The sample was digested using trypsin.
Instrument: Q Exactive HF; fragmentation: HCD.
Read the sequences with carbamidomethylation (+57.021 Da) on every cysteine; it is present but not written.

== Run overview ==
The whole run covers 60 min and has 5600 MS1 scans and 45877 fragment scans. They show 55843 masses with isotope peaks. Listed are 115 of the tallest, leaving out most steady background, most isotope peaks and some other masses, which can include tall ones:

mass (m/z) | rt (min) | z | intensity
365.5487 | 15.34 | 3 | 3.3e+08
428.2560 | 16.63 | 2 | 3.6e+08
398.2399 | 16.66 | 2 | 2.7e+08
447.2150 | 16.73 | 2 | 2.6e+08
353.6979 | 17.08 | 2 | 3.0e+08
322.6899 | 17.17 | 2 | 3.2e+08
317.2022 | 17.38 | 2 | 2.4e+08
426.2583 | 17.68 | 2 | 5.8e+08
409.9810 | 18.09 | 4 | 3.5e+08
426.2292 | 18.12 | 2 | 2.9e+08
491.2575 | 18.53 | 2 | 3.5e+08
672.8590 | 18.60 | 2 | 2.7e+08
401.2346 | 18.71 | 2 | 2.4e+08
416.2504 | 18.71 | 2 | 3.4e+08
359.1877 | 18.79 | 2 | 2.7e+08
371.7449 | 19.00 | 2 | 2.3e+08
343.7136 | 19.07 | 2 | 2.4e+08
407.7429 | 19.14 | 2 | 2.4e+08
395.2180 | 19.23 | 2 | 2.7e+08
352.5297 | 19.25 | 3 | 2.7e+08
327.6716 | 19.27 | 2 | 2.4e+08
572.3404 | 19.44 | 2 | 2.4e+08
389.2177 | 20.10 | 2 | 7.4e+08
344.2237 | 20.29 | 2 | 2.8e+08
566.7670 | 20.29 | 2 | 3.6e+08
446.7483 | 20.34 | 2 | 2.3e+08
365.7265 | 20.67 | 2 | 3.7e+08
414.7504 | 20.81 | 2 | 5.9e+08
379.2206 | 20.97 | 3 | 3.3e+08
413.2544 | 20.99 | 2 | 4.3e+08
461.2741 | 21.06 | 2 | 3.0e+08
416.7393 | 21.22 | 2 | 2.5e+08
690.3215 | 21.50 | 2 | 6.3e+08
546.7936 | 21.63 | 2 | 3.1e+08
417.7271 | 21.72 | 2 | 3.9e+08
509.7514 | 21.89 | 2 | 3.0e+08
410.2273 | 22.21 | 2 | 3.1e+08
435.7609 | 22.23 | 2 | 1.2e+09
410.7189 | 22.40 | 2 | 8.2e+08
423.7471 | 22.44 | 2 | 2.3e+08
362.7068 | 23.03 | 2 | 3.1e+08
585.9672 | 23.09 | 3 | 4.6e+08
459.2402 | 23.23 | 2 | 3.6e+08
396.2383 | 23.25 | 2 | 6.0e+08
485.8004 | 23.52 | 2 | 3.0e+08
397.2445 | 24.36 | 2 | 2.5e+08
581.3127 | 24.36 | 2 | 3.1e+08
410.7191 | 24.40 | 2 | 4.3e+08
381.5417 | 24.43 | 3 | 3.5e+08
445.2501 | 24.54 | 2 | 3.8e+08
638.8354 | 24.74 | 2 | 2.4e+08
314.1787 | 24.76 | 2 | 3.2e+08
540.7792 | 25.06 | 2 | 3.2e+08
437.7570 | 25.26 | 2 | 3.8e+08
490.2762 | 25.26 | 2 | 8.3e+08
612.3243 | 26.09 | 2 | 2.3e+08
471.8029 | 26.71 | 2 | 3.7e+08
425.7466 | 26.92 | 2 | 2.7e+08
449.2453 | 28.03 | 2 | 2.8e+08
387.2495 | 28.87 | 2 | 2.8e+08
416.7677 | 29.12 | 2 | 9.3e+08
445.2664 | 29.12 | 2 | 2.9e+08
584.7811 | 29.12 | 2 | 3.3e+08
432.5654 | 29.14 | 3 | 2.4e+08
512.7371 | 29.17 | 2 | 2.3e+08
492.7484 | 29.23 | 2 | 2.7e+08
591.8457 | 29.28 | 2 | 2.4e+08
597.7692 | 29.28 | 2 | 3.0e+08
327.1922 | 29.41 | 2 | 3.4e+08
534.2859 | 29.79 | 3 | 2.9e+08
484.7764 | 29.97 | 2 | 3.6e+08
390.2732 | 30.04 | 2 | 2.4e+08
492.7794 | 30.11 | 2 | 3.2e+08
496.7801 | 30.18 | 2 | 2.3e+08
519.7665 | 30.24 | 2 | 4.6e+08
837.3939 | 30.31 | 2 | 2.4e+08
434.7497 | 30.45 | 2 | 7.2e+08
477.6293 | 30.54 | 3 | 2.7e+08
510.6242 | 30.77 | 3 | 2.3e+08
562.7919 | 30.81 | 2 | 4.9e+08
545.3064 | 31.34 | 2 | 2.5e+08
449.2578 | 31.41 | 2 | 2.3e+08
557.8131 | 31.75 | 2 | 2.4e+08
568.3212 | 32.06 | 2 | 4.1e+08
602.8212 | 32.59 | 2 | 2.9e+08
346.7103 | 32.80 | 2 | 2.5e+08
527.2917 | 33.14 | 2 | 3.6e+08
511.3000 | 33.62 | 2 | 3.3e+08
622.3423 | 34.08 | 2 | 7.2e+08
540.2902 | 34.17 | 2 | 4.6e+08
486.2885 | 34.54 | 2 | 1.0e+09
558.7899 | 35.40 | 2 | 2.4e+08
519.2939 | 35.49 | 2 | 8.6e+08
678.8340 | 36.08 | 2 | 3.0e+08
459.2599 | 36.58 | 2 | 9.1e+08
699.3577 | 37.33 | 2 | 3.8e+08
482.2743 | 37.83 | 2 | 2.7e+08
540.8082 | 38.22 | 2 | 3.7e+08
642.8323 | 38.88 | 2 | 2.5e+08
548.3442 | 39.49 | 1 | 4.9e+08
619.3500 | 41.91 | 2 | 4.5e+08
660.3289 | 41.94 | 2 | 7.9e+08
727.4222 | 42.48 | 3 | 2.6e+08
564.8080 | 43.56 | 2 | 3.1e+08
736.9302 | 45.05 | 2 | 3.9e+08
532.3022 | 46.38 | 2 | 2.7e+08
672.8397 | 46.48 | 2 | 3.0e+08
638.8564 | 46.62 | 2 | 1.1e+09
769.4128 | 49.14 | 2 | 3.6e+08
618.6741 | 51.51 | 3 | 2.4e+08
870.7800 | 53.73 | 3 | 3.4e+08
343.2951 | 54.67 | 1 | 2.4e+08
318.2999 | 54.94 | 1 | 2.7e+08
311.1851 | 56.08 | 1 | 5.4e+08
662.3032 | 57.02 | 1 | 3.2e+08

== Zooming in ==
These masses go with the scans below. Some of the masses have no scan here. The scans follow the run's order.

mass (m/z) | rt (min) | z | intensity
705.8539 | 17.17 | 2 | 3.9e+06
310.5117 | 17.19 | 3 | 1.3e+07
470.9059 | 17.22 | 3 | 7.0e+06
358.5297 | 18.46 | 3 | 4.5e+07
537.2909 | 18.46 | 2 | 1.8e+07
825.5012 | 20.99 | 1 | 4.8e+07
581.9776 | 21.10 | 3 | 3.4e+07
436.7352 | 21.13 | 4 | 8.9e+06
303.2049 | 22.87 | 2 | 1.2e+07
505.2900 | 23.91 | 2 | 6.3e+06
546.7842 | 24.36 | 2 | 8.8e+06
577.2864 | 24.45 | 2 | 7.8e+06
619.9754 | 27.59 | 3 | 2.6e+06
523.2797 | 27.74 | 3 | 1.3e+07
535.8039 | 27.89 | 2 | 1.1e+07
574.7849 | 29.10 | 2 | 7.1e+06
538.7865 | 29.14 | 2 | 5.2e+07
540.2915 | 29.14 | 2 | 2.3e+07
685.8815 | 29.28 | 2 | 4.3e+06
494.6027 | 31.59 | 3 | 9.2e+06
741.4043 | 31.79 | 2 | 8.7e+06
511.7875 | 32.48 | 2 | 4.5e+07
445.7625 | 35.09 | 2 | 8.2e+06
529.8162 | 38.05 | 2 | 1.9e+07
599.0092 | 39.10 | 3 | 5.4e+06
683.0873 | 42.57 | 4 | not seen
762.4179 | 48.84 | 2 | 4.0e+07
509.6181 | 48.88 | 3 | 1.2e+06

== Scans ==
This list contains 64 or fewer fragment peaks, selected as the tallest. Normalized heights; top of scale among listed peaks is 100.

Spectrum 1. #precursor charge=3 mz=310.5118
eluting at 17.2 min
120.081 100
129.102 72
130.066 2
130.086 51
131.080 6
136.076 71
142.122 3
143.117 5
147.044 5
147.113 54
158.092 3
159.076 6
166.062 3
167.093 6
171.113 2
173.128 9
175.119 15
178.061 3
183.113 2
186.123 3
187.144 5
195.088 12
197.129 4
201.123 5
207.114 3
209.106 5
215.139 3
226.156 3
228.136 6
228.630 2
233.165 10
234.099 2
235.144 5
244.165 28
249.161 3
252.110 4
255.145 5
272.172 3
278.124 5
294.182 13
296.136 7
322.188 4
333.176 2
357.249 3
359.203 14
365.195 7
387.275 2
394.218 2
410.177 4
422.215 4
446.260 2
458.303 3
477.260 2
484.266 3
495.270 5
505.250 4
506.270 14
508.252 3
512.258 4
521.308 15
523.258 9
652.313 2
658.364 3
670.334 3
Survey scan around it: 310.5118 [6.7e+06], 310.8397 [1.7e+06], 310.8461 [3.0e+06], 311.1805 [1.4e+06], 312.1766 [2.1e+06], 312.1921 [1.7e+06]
Interpreted peaks: 147.113 [y1]; 294.182 [y2]; 521.308 [y5]; 658.364 [y6]; 215.139 [b2]; 523.258 [b6]; 129.102 [y1-H2O]; 130.086 [y1-NH3]; 197.129 [b2-H2O]; 505.250 [b6-H2O]; 187.144 [a2]; 244.165 [a3]; 495.270 [a6]; 131.080 [int(TG-CO)]; 143.117 [int(GL-CO)]; 159.076 [int(TG)]; 167.093 [int(GH-CO)]; 171.113 [int(GL)]; 195.088 [int(GH)]; 228.136 [int(GGL)]; 252.110 [int(GHG)]; 278.124 [int(TGH-H2O)]; 296.136 [int(TGH)]; 365.195 [int(HGGL)]; 120.081 [imm(F)]
Sequences that fit:
1. ITGHGGLFK (0.99)

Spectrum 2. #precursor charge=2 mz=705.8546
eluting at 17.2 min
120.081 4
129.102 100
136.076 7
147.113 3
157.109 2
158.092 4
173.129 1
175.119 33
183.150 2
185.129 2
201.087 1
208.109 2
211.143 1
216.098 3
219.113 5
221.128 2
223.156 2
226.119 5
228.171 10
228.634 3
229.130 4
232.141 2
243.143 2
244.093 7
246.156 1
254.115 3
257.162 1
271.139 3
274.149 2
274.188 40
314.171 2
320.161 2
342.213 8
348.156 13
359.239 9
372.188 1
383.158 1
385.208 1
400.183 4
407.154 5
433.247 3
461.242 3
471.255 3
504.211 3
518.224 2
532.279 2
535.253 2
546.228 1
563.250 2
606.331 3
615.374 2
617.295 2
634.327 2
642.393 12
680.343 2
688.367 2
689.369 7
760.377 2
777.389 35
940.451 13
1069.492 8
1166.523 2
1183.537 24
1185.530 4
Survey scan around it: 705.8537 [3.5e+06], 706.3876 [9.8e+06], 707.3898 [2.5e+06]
Interpreted peaks: 175.119 [y1]; 274.188 [y2]; 777.389 [y6]; 940.451 [y7]; 1069.492 [y8]; 535.253 [y8++]; 1183.537 [y9]; 228.171 [b2]; 342.213 [b3]; 471.255 [b4]; 157.109 [y1-H2O]; 158.092 [y1-NH3]; 257.162 [y2-NH3]; 372.188 [y3-NH3]; 211.143 [b2-NH3]; 617.295 [b5-NH3]; 216.098 [int(NE-CO)]; 226.119 [int(PQ)]; 243.143 [int(KN)]; 244.093 [int(NE)]; 407.154 [int(NEY)]; 504.211 [int(NEYP)]; 518.224 [int(EYPQ)]; 136.076 [imm(Y)]
Sequences that fit:
1. VKNEYPQYDVR (0.99)

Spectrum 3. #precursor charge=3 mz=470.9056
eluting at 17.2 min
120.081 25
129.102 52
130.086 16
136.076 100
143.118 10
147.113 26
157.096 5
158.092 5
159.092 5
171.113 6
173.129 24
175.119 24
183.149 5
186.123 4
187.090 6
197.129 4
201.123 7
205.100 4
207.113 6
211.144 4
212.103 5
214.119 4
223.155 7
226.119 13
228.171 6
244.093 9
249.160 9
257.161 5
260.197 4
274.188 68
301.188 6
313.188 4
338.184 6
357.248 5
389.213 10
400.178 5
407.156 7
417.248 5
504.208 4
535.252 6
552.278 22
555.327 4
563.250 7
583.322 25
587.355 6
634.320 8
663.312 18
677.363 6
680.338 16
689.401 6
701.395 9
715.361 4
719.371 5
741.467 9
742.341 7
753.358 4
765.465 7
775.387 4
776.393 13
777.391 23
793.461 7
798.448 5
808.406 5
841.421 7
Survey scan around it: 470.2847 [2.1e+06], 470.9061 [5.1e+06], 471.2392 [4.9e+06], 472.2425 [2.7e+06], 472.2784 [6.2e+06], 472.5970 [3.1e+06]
The same neutral mass as scan 2, at another charge and at about the same time. The peaks in common include that scan's b2, y1, y2, y6 and y8++.
Interpreted peaks: 175.119 [y1]; 274.188 [y2]; 389.213 [y3]; 552.278 [y4]; 680.338 [y5]; 777.391 [y6]; 535.252 [y8++]; 228.171 [b2]; 634.320 [b5]; 158.092 [y1-NH3]; 257.161 [y2-NH3]; 663.312 [y5-NH3]; 211.144 [b2-NH3]; 841.421 [b7-H2O]; 226.119 [int(PQ)]; 244.093 [int(NE)]; 407.156 [int(NEY)]; 504.208 [int(NEYP)]; 136.076 [imm(Y)]
Sequences that fit:
1. VKNEYPQYDVR (0.98)

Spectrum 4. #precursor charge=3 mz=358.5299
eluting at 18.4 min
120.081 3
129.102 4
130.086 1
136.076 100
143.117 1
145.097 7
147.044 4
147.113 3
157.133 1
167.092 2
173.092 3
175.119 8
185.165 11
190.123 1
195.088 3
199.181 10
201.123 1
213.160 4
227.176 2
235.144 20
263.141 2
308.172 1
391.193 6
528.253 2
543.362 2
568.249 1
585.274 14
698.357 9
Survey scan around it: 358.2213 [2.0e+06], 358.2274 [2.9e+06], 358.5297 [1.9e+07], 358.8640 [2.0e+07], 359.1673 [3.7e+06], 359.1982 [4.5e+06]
Interpreted peaks: 175.119 [y1]; 391.193 [y3]; 528.253 [y4]; 585.274 [y5]; 698.357 [y6]; 263.141 [b2]; 568.249 [y5-NH3]; 235.144 [a2]; 167.092 [int(GH-CO)]; 185.165 [int(VI-CO)]; 195.088 [int(GH)]; 199.181 [int(IL-CO)]; 213.160 [int(VI)]; 227.176 [int(IL)]; 308.172 [int(LGH)]; 136.076 [imm(Y)]
Sequences that fit:
1. YVILGHSER (0.99)

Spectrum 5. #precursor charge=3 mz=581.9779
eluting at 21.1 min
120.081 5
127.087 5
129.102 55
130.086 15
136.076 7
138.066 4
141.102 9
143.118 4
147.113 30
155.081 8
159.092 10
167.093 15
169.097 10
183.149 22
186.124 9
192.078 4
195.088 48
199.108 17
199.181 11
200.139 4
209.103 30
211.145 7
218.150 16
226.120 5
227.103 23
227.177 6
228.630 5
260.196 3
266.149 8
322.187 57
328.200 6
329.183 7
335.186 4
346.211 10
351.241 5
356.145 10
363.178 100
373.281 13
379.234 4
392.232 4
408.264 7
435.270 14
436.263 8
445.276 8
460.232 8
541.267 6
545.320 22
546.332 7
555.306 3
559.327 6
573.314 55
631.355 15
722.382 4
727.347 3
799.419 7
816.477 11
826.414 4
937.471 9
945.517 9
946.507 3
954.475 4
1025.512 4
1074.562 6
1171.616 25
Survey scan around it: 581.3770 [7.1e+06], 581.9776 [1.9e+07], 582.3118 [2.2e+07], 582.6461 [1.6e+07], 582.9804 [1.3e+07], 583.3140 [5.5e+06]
Interpreted peaks: 147.113 [y1]; 218.150 [y2]; 346.211 [y3]; 445.276 [y4]; 631.355 [y5]; 816.477 [y7]; 945.517 [y8]; 1074.562 [y9]; 1171.616 [y10]; 195.088 [b2]; 363.178 [b4]; 460.232 [b5]; 573.314 [b6]; 799.419 [b8]; 129.102 [y1-H2O]; 130.086 [y1-NH3]; 200.139 [y2-H2O]; 328.200 [y3-H2O]; 329.183 [y3-NH3]; 555.306 [b6-H2O]; 167.093 [a2]; 335.186 [a4]; 545.320 [a6]; 127.087 [int(GP-CO)]; 141.102 [int(PA-CO)]; 155.081 [int(GP)]; 169.097 [int(PA)]; 183.149 [int(PI-CO)]; 186.124 [int(GK)]; 199.108 [int(PE-CO)]; 211.145 [int(PI)]; 226.120 [int(GPA)]; 227.103 [int(PE)]; 266.149 [int(PAP)]; 356.145 [int(PEE)]; 379.234 [int(PAPI)]; 159.092 [imm(W)]
Sequences that fit:
1. HGPAPIPEEGKWVQAK (0.99)

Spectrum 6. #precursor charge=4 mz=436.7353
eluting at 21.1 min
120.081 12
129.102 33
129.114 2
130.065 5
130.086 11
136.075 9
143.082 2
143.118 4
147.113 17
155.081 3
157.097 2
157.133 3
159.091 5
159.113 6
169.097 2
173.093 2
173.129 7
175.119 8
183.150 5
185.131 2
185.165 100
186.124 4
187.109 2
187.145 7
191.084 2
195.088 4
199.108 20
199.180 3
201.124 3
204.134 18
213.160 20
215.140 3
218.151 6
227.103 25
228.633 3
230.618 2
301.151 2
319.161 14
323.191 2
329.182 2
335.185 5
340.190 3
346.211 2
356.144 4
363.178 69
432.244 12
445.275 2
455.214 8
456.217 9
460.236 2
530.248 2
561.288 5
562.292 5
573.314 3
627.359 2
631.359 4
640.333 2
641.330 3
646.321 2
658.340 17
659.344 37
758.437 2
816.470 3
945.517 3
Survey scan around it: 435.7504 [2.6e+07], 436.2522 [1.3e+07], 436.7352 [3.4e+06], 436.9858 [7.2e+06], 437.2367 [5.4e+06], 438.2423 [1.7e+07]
Same neutral mass as scan 5, at another charge and at about the same time. The peaks in common include scan 5's b6, y1, y2, y3, y4, y5, y7 and y8.
Interpreted peaks: 147.113 [y1]; 218.151 [y2]; 346.211 [y3]; 445.275 [y4]; 631.359 [y5]; 816.470 [y7]; 945.517 [y8]; 195.088 [b2]; 363.178 [b4]; 460.236 [b5]; 230.618 [b5++]; 573.314 [b6]; 129.102 [y1-H2O]; 130.086 [y1-NH3]; 201.124 [y2-NH3]; 329.182 [y3-NH3]; 641.330 [b12-H2O++]; 335.185 [a4]; 340.190 [int(IPE)]; 356.144 [int(PEE)]; 159.091 [imm(W)]
Sequences that fit:
1. HGPAPIPEEGKWVQAK (0.99)

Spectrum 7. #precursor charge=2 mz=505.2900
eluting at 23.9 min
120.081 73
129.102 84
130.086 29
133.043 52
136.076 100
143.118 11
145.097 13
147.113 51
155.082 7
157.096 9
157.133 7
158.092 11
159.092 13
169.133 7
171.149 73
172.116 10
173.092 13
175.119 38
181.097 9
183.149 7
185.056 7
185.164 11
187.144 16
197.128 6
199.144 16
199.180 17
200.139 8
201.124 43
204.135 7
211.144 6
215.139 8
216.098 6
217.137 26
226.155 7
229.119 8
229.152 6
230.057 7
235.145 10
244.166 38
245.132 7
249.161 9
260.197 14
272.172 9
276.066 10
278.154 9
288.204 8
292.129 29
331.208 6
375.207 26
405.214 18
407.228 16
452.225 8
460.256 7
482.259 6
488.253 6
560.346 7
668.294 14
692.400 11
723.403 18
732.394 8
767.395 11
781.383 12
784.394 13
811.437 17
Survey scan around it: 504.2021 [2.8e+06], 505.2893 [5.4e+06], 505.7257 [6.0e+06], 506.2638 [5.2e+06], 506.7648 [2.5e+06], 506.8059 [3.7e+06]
Interpreted peaks: 147.113 [y1]; 244.166 [y2]; 407.228 [y3]; 811.437 [y6]; 199.144 [b2]; 129.102 [y1-H2O]; 130.086 [y1-NH3]; 226.155 [y2-H2O]; 171.149 [a2]; 405.214 [int(YQI)]; 136.076 [imm(Y)]
Sequences that fit:
1. VVYQIYPK (0.95)

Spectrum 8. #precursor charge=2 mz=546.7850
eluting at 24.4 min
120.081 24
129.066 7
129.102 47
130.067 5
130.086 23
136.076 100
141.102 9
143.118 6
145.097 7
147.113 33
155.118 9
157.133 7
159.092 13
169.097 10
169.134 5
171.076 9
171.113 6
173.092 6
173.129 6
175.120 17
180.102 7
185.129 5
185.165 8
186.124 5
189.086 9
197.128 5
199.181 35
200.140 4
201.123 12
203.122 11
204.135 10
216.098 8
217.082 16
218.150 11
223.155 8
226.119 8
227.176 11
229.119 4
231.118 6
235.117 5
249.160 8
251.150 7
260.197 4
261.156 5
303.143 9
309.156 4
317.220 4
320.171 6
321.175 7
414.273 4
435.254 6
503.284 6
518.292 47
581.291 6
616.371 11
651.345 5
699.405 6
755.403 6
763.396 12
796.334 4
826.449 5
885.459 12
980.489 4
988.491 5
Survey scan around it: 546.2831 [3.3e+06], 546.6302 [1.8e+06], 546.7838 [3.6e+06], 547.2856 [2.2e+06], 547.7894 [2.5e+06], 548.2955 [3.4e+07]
Interpreted peaks: 147.113 [y1]; 218.150 [y2]; 317.220 [y3]; 503.284 [y5]; 616.371 [y6]; 763.396 [y7]; 217.082 [b2]; 129.102 [y1-H2O]; 130.086 [y1-NH3]; 200.140 [y2-H2O]; 201.123 [y2-NH3]; 699.405 [y7-CH4SO]; 189.086 [a2]
Sequences that fit:
1. TDLM[+15.9949]LDAVAK (0.99)

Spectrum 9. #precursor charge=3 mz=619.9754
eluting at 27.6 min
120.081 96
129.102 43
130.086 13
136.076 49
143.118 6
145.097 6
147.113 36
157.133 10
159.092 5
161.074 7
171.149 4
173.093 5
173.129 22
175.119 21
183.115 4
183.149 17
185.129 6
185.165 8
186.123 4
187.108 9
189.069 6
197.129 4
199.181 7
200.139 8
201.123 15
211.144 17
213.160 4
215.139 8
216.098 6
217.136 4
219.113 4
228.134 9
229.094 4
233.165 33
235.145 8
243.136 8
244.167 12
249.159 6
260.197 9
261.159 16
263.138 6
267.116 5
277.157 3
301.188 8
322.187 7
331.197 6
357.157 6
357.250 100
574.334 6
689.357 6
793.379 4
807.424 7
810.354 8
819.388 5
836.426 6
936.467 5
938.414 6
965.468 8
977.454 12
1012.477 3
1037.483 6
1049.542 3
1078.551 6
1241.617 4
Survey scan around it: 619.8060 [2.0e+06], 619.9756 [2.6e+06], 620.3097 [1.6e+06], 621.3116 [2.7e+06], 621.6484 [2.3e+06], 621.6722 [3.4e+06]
Interpreted peaks: 147.113 [y1]; 574.334 [y5]; 689.357 [y6]; 836.426 [y7]; 965.468 [y8]; 1078.551 [y9]; 1241.617 [y10]; 261.159 [b2]; 129.102 [y1-H2O]; 130.086 [y1-NH3]; 233.165 [a2]; 120.081 [imm(F)]; 136.076 [imm(Y)]
Sequences that fit:
1. FLNNQYIEFDGKQNK (0.98)

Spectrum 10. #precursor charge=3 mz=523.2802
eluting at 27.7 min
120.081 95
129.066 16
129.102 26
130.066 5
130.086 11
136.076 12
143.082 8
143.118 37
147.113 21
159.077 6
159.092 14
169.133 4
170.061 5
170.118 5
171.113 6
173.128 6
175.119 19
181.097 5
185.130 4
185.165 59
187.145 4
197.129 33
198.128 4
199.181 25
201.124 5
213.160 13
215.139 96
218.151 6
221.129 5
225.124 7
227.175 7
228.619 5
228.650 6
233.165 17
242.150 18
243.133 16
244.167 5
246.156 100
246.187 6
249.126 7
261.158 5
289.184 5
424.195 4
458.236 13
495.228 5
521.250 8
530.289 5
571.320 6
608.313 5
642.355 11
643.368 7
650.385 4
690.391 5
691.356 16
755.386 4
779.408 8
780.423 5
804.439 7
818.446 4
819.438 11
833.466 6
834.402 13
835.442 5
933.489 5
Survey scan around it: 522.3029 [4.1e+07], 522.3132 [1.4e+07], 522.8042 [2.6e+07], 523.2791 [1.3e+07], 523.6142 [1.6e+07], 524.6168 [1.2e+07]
Interpreted peaks: 175.119 [y1]; 246.156 [y2]; 181.097 [y3++]; 458.236 [y4]; 571.320 [y5]; 642.355 [y6]; 779.408 [y7]; 243.133 [b2]; 225.124 [b2-H2O]; 215.139 [a2]; 159.077 [int(TG)]; 185.130 [int(AL)]; 199.181 [int(IL-CO)]; 227.175 [int(IL)]; 233.165 [int(LF-CO)]; 261.158 [int(LF)]; 424.195 [int(TGQH)]; 120.081 [imm(F)]
Sequences that fit:
1. EILFTGQHALPDAR (0.99)

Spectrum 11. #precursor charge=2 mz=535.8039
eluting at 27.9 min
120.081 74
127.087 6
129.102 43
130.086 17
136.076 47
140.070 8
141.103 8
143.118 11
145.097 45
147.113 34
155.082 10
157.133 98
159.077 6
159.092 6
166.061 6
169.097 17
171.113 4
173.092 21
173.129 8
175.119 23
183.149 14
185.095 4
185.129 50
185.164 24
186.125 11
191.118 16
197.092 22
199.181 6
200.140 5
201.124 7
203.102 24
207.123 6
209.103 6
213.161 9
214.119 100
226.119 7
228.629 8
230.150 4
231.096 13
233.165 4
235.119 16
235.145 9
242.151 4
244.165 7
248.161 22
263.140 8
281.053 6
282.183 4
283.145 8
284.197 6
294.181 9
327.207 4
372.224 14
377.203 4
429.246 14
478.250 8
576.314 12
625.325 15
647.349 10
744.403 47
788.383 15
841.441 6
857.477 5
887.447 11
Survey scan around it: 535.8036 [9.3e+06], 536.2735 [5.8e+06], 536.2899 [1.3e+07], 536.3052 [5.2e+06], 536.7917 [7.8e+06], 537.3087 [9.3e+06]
Interpreted peaks: 147.113 [y1]; 372.224 [y3]; 429.246 [y4]; 576.314 [y5]; 647.349 [y6]; 744.403 [y7]; 214.119 [b2]; 129.102 [y1-H2O]; 130.086 [y1-NH3]; 197.092 [b2-NH3]; 186.125 [a2]; 282.183 [int(IPA)]; 120.081 [imm(F)]
Sequences that fit:
1. VNIPAFGPQK (0.99)

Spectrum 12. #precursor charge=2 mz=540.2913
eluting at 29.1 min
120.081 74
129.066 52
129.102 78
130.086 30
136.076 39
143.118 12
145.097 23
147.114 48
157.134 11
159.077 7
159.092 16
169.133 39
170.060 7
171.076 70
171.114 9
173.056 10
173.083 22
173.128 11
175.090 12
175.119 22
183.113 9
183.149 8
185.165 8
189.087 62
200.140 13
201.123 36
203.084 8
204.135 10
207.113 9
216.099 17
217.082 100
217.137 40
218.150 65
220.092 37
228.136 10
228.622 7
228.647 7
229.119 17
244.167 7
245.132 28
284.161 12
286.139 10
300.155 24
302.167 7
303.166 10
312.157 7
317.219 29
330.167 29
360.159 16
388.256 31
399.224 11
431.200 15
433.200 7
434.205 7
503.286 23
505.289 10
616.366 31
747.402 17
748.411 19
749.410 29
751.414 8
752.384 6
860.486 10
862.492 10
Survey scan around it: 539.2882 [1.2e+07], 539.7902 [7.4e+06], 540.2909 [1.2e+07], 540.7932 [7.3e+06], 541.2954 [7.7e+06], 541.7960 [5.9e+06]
Interpreted peaks: 147.114 [y1]; 218.150 [y2]; 317.219 [y3]; 388.256 [y4]; 503.286 [y5]; 616.366 [y6]; 747.402 [y7]; 860.486 [y8]; 217.082 [b2]; 330.167 [b3]; 129.102 [y1-H2O]; 130.086 [y1-NH3]; 200.140 [y2-H2O]; 201.123 [y2-NH3]; 312.157 [b3-H2O]; 189.087 [a2]; 302.167 [a3]; 286.139 [int(DAV)]; 300.155 [int(LDA)]; 360.159 [int(DLM)]; 399.224 [int(LDAV)]; 431.200 [int(MLDA)]; 748.411 [y7 iso1]; 749.410 [y7 iso2]
Sequences that fit:
1. TDLMLDAVAK as its M+3 isotope (0.99)

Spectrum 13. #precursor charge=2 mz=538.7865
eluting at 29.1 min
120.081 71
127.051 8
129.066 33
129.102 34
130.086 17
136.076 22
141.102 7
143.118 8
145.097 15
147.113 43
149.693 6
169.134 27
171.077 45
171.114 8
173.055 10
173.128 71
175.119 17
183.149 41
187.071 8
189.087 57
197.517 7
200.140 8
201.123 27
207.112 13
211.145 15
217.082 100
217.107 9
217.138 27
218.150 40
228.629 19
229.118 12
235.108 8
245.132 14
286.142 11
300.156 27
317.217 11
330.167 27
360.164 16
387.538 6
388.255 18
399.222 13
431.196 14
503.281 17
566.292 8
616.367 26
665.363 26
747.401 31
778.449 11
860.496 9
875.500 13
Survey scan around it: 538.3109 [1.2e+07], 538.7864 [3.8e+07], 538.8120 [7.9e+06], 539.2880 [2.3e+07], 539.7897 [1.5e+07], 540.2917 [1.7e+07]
Against scan 8, the neutral mass is about 16.00 Da lighter. Recurring here: that scan's b2, y1, y2, y3, y5 and y6. Shifted by that mass: that scan's y7 to 747.401.
Interpreted peaks: 147.113 [y1]; 218.150 [y2]; 317.217 [y3]; 388.255 [y4]; 503.281 [y5]; 616.367 [y6]; 747.401 [y7]; 860.496 [y8]; 217.082 [b2]; 330.167 [b3]; 129.102 [y1-H2O]; 130.086 [y1-NH3]; 200.140 [y2-H2O]; 201.123 [y2-NH3]; 189.087 [a2]; 300.156 [int(LDA)]; 399.222 [int(LDAV)]; 431.196 [int(MLDA)]
Sequences that fit:
1. TDLMLDAVAK (0.99)

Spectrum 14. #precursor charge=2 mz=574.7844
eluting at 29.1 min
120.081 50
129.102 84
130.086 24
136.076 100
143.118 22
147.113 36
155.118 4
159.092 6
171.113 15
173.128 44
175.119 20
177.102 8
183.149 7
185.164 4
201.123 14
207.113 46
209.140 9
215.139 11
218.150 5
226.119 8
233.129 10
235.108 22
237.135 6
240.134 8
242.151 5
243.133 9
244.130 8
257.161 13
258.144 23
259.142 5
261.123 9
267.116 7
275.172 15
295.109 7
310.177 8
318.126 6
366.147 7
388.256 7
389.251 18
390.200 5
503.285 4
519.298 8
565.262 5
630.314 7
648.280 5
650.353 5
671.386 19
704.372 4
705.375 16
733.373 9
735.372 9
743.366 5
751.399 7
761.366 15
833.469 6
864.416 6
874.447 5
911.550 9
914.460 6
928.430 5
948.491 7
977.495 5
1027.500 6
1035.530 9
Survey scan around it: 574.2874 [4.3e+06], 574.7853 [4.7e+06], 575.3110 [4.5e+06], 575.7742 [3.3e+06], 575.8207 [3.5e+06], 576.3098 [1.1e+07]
Interpreted peaks: 147.113 [y1]; 275.172 [y2]; 390.200 [y3]; 503.285 [y4]; 650.353 [y5]; 751.399 [y6]; 914.460 [y7]; 235.108 [b2]; 129.102 [y1-H2O]; 130.086 [y1-NH3]; 257.161 [y2-H2O]; 258.144 [y2-NH3]; 207.113 [a2]; 120.081 [imm(F)]; 136.076 [imm(Y)]
Sequences that fit:
1. YAYTFLDQK (0.99)

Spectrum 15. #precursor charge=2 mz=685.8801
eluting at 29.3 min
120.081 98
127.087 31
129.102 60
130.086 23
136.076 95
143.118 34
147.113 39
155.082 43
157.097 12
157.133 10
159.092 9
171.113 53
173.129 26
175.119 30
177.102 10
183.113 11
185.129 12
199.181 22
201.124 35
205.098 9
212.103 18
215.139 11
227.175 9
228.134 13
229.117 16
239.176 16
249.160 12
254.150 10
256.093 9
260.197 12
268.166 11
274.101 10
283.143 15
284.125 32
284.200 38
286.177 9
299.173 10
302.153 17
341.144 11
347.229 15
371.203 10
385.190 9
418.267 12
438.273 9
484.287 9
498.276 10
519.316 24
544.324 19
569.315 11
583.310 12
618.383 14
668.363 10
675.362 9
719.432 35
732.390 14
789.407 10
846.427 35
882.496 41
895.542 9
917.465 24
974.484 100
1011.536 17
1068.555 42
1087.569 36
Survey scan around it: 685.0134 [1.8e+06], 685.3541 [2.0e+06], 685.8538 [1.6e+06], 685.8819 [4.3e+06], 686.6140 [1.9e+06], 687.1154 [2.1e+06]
Interpreted peaks: 175.119 [y1]; 544.324 [y6]; 675.362 [y7]; 789.407 [y8]; 846.427 [y9]; 917.465 [y10]; 974.484 [y11]; 1087.569 [y12]; 171.113 [b2]; 284.200 [b3]; 143.118 [a2]; 299.173 [int(IGAG)]
Sequences that fit:
1. VAIIGAGNMGGAIAR (0.99)
Probable second peptide in the scan: FGPGEYTVTASLK (2+, m/z 685.35): 147.113 [y1]; 205.098 [b2]; 260.197 [y2]; 302.153 [b3]; 347.229 [y3]; 418.267 [y4]; 519.316 [y5]; 618.383 [y6]; 719.432 [y7]; 882.496 [y8]; 1011.536 [y9]; 1068.555 [y10]

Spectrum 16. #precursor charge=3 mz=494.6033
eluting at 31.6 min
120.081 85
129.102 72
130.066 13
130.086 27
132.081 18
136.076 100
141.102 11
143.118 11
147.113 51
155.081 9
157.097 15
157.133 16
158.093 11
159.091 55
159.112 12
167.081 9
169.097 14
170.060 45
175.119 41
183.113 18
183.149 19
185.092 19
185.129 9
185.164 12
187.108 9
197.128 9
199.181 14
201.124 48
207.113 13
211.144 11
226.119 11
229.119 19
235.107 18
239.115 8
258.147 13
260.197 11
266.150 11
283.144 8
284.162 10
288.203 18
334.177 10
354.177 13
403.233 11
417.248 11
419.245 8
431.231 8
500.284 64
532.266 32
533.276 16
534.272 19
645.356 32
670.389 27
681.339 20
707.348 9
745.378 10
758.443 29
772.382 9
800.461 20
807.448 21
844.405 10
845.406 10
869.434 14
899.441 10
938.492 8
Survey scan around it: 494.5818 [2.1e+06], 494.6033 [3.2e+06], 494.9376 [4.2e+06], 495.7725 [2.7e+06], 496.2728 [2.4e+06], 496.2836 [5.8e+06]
Interpreted peaks: 147.113 [y1]; 403.233 [y4]; 500.284 [y5]; 670.389 [y7]; 807.448 [y8]; 938.492 [y9]; 211.144 [b2]; 869.434 [b8]; 129.102 [y1-H2O]; 130.086 [y1-NH3]; 258.147 [y2-NH3]; 183.149 [a2]; 226.119 [int(PGA)]; 266.150 [int(PSV-H2O)]; 284.162 [int(PSV)]; 334.177 [int(SVF)]; 354.177 [int(PGAQ)]; 431.231 [int(PSVF)]; 120.081 [imm(F)]
Sequences that fit:
1. LPSVFMHGLPGAQK (0.99)

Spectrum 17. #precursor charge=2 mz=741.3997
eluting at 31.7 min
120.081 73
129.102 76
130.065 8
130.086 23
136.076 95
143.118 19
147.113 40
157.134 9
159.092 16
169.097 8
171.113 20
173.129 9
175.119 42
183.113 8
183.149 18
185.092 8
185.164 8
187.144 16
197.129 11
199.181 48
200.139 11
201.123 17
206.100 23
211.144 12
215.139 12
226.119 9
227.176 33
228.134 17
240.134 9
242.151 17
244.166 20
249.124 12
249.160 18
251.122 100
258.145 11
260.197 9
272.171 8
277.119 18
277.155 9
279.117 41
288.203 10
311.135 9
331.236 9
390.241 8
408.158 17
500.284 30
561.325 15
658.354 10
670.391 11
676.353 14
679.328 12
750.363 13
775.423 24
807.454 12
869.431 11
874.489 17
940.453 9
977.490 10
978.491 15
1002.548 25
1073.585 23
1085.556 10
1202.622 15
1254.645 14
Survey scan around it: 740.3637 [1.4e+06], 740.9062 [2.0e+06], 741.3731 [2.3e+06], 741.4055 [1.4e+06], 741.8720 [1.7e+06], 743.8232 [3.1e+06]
The same neutral mass as scan 16, in a different charge state and at about the same time. The peaks in common include scan 16's b2, b8, y1, y5, y7 and y8.
Interpreted peaks: 147.113 [y1]; 500.284 [y5]; 670.391 [y7]; 807.454 [y8]; 1085.556 [y10]; 211.144 [b2]; 869.431 [b8]; 129.102 [y1-H2O]; 130.086 [y1-NH3]; 258.145 [y2-NH3]; 1254.645 [y12-NH3]; 676.353 [y13-NH3++]; 183.149 [a2]; 226.119 [int(PGA)]; 120.081 [imm(F)]
Sequences that fit:
1. LPSVFMHGLPGAQK (0.99)

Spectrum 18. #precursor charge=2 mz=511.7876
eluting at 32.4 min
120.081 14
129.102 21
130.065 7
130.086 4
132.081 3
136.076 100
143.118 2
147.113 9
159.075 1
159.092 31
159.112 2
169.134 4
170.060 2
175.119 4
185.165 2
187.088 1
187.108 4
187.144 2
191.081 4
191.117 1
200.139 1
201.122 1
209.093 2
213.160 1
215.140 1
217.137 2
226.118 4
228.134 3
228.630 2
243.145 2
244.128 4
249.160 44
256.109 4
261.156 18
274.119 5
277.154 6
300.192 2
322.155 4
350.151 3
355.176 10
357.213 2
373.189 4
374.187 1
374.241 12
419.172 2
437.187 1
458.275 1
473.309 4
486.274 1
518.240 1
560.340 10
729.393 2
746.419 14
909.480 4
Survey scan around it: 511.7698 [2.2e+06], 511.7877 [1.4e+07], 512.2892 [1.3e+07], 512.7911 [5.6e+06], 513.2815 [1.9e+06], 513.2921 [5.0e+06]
Interpreted peaks: 147.113 [y1]; 261.156 [y2]; 374.241 [y3]; 473.309 [y4]; 560.340 [y5]; 746.419 [y6]; 909.480 [y7]; 277.154 [b2]; 129.102 [y1-H2O]; 130.086 [y1-NH3]; 243.145 [y2-H2O]; 244.128 [y2-NH3]; 357.213 [y3-NH3]; 729.393 [y6-NH3]; 249.160 [a2]; 159.112 [int(SV-CO)]; 185.165 [int(VL-CO)]; 187.108 [int(SV)]; 200.139 [int(LN-CO)]; 213.160 [int(VL)]; 228.134 [int(LN)]; 256.109 [int(WS-H2O)]; 274.119 [int(WS)]; 300.192 [int(SVL)]; 322.155 [int(YW-CO)]; 350.151 [int(YW)]; 355.176 [int(WSV-H2O)]; 373.189 [int(WSV)]; 486.274 [int(WSVL)]; 136.076 [imm(Y)]; 159.092 [imm(W)]
Sequences that fit:
1. IYWSVLNK (0.99)

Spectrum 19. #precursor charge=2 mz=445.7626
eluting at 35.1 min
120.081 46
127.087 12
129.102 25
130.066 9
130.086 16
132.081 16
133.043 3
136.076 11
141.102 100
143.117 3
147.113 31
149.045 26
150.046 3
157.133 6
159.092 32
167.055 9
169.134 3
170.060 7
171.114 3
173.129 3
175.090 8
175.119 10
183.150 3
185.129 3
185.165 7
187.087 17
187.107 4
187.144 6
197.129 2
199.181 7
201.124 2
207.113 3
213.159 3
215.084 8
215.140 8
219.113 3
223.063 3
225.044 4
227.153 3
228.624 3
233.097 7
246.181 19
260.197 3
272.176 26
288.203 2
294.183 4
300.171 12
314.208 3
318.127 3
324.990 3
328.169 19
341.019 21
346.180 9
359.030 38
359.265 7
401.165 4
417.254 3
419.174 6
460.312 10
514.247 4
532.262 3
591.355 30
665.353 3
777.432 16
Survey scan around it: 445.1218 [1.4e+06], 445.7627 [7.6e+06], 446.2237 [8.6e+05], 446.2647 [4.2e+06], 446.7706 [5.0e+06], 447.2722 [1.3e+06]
Interpreted peaks: 147.113 [y1]; 246.181 [y2]; 359.265 [y3]; 460.312 [y4]; 591.355 [y5]; 777.432 [y6]; 300.171 [b2]; 532.262 [b4]; 129.102 [y1-H2O]; 130.086 [y1-NH3]; 514.247 [b4-H2O]; 272.176 [a2]; 314.208 [int(TLV)]; 328.169 [int(MTL-H2O)]; 346.180 [int(MTL)]; 401.165 [int(WMT-H2O)]; 419.174 [int(WMT)]; 159.092 [imm(W)]
Sequences that fit:
1. LWMTLVK (0.99)

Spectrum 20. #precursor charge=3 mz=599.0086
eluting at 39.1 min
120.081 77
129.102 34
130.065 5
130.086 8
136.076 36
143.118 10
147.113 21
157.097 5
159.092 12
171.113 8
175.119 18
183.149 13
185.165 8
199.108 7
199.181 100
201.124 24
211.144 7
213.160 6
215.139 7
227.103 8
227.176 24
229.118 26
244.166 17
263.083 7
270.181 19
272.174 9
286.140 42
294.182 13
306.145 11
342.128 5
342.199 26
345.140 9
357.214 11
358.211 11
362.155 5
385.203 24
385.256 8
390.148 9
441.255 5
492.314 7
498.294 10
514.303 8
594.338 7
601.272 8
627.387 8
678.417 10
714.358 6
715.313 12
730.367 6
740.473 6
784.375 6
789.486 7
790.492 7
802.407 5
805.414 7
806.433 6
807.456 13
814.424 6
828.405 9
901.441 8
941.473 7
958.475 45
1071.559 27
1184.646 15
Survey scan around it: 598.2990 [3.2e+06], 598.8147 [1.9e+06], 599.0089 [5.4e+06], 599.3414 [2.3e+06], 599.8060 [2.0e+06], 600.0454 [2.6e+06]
Interpreted peaks: 147.113 [y1]; 244.166 [y2]; 358.211 [y3]; 594.338 [y5]; 814.424 [y7]; 958.475 [y9]; 1071.559 [y10]; 1184.646 [y11]; 227.176 [b2]; 342.199 [b3]; 129.102 [y1-H2O]; 130.086 [y1-NH3]; 199.181 [a2]; 270.181 [int(LGV)]; 286.140 [int(DLG)]; 136.076 [imm(Y)]
Sequences that fit:
1. LIDLGVIIGSGYHVNPK (0.99)

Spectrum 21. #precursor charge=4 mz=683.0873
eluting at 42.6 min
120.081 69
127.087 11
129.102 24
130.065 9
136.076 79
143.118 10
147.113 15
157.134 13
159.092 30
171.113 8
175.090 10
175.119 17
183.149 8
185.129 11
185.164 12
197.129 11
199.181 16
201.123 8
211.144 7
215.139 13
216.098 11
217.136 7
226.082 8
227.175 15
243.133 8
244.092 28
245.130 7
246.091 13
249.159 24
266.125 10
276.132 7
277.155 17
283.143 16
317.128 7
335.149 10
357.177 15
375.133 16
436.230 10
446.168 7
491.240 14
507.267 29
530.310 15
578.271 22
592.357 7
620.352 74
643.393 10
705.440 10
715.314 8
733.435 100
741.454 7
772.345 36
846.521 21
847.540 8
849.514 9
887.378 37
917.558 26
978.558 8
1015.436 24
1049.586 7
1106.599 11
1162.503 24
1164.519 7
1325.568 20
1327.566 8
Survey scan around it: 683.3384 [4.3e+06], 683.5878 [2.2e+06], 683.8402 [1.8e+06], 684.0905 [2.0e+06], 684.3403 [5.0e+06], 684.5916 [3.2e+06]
Interpreted peaks: 175.119 [y1]; 335.149 [y2]; 491.240 [y4]; 578.271 [y5]; 772.345 [y7]; 887.378 [y8]; 1015.436 [y9]; 1162.503 [y10]; 1325.568 [y11]; 266.125 [b2]; 436.230 [b4]; 507.267 [b5]; 620.352 [b6]; 733.435 [b7]; 846.521 [b8]; 917.558 [b9]; 245.130 [b5-H2O++]; 592.357 [a6]; 705.440 [a7]; 143.118 [int(GI-CO)]; 157.134 [int(IA-CO)]; 171.113 [int(GI)]; 185.129 [int(IA)]; 199.181 [int(LL-CO)]; 215.139 [int(EI-CO)]; 216.098 [int(NE-CO)]; 226.082 [int(NE-H2O)]; 227.175 [int(LL)]; 243.133 [int(EI)]; 244.092 [int(NE)]; 246.091 [int(MN)]; 249.159 [int(IY-CO)]; 276.132 [int(FQ)]; 277.155 [int(IY)]; 317.128 [int(AMN)]; 357.177 [int(NEI)]; 375.133 [int(MNE)]; 446.168 [int(AMNE)]; 120.081 [imm(F)]; 136.076 [imm(Y)]
Sequences that fit:
1. HQGIALLLAMNEIYFQN[+0.9840]GHSGVCR (0.99)

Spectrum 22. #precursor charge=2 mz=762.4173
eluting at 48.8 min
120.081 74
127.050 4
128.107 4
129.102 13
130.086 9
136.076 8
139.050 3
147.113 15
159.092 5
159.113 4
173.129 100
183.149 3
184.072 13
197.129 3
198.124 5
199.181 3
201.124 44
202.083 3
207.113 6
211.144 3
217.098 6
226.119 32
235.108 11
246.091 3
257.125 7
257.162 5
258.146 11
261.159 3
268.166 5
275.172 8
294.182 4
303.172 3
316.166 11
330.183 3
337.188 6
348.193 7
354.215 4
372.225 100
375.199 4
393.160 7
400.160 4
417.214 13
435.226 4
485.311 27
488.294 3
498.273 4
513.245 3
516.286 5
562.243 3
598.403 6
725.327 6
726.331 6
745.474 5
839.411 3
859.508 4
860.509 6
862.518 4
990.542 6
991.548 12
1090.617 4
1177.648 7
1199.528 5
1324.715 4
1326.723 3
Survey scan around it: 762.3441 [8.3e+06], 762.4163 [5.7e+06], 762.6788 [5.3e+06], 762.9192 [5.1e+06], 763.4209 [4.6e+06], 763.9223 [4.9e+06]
Interpreted peaks: 147.113 [y1]; 275.172 [y2]; 372.225 [y3]; 485.311 [y4]; 598.403 [y5]; 859.508 [y7]; 990.542 [y8]; 201.124 [b2]; 348.193 [b3]; 435.226 [b4]; 129.102 [y1-H2O]; 130.086 [y1-NH3]; 257.162 [y2-H2O]; 258.146 [y2-NH3]; 354.215 [y3-H2O]; 330.183 [b3-H2O]; 417.214 [b4-H2O]; 516.286 [b5-H2O]; 173.129 [a2]; 183.149 [int(LP-CO)]; 198.124 [int(PQ-CO)]; 207.113 [int(FS-CO)]; 211.144 [int(LP)]; 217.098 [int(FS-H2O)]; 226.119 [int(PQ)]; 235.108 [int(FS)]; 246.091 [int(MN)]; 261.159 [int(IF)]; 393.160 [int(MNF)]; 120.081 [imm(F)]
Sequences that fit:
1. SIFSVMNFILPQK (0.99)

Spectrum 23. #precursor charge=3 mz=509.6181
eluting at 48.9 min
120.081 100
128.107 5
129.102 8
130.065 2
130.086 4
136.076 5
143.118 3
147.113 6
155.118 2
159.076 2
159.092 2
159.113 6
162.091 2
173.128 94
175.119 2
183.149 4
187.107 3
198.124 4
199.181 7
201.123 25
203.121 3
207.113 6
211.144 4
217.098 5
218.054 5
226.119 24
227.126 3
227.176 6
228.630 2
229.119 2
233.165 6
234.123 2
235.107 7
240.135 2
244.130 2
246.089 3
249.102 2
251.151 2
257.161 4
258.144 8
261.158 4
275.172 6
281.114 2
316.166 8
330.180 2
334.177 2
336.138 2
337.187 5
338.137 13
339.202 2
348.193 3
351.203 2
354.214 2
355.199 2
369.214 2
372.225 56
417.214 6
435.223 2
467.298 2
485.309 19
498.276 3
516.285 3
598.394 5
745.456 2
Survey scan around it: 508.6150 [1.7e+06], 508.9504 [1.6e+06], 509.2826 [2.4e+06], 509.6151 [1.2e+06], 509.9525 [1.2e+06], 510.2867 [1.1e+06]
Interpreted peaks: 147.113 [y1]; 275.172 [y2]; 372.225 [y3]; 485.309 [y4]; 598.394 [y5]; 745.456 [y6]; 201.123 [b2]; 348.193 [b3]; 435.223 [b4]; 129.102 [y1-H2O]; 130.086 [y1-NH3]; 257.161 [y2-H2O]; 258.144 [y2-NH3]; 354.214 [y3-H2O]; 355.199 [y3-NH3]; 467.298 [y4-H2O]; 330.180 [b3-H2O]; 417.214 [b4-H2O]; 516.285 [b5-H2O]; 173.128 [a2]; 159.113 [int(SV-CO)]; 183.149 [int(LP-CO)]; 187.107 [int(SV)]; 198.124 [int(PQ-CO)]; 199.181 [int(IL-CO)]; 207.113 [int(FS-CO)]; 211.144 [int(LP)]; 217.098 [int(FS-H2O)]; 226.119 [int(PQ)]; 227.176 [int(IL)]; 233.165 [int(IF-CO)]; 235.107 [int(FS)]; 246.089 [int(MN)]; 261.158 [int(IF)]; 316.166 [int(FSV-H2O)]; 334.177 [int(FSV)]; 339.202 [int(LPQ)]; 120.081 [imm(F)]
Sequences that fit:
1. SIFSVMNFILPQK as its M+3 isotope (0.99)

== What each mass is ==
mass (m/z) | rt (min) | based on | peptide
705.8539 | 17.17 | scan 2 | VKNEYPQYDVR
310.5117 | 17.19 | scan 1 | ITGHGGLFK
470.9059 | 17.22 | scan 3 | VKNEYPQYDVR
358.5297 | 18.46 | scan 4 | YVILGHSER
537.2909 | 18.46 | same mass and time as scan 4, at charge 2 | YVILGHSER
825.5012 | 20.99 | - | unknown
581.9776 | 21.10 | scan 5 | HGPAPIPEEGKWVQAK
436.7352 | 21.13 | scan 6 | HGPAPIPEEGKWVQAK
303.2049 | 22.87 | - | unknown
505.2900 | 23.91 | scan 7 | VVYQIYPK
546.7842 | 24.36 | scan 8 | TDLM[+15.9949]LDAVAK
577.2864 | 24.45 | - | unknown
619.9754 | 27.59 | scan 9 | FLNNQYIEFDGKQNK
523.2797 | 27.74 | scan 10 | EILFTGQHALPDAR
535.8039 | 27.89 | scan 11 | VNIPAFGPQK
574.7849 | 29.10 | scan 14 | YAYTFLDQK
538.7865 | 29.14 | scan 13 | TDLMLDAVAK
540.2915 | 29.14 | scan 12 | TDLMLDAVAK as its M+3 isotope
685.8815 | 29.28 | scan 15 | VAIIGAGNMGGAIAR
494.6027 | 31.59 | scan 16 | LPSVFMHGLPGAQK
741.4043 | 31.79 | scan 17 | LPSVFMHGLPGAQK
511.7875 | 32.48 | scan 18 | IYWSVLNK
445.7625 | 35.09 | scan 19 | LWMTLVK
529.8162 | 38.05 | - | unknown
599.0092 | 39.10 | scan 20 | LIDLGVIIGSGYHVNPK
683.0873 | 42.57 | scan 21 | HQGIALLLAMNEIYFQN[+0.9840]GHSGVCR
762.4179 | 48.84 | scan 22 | SIFSVMNFILPQK
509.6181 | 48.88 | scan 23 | SIFSVMNFILPQK as its M+3 isotope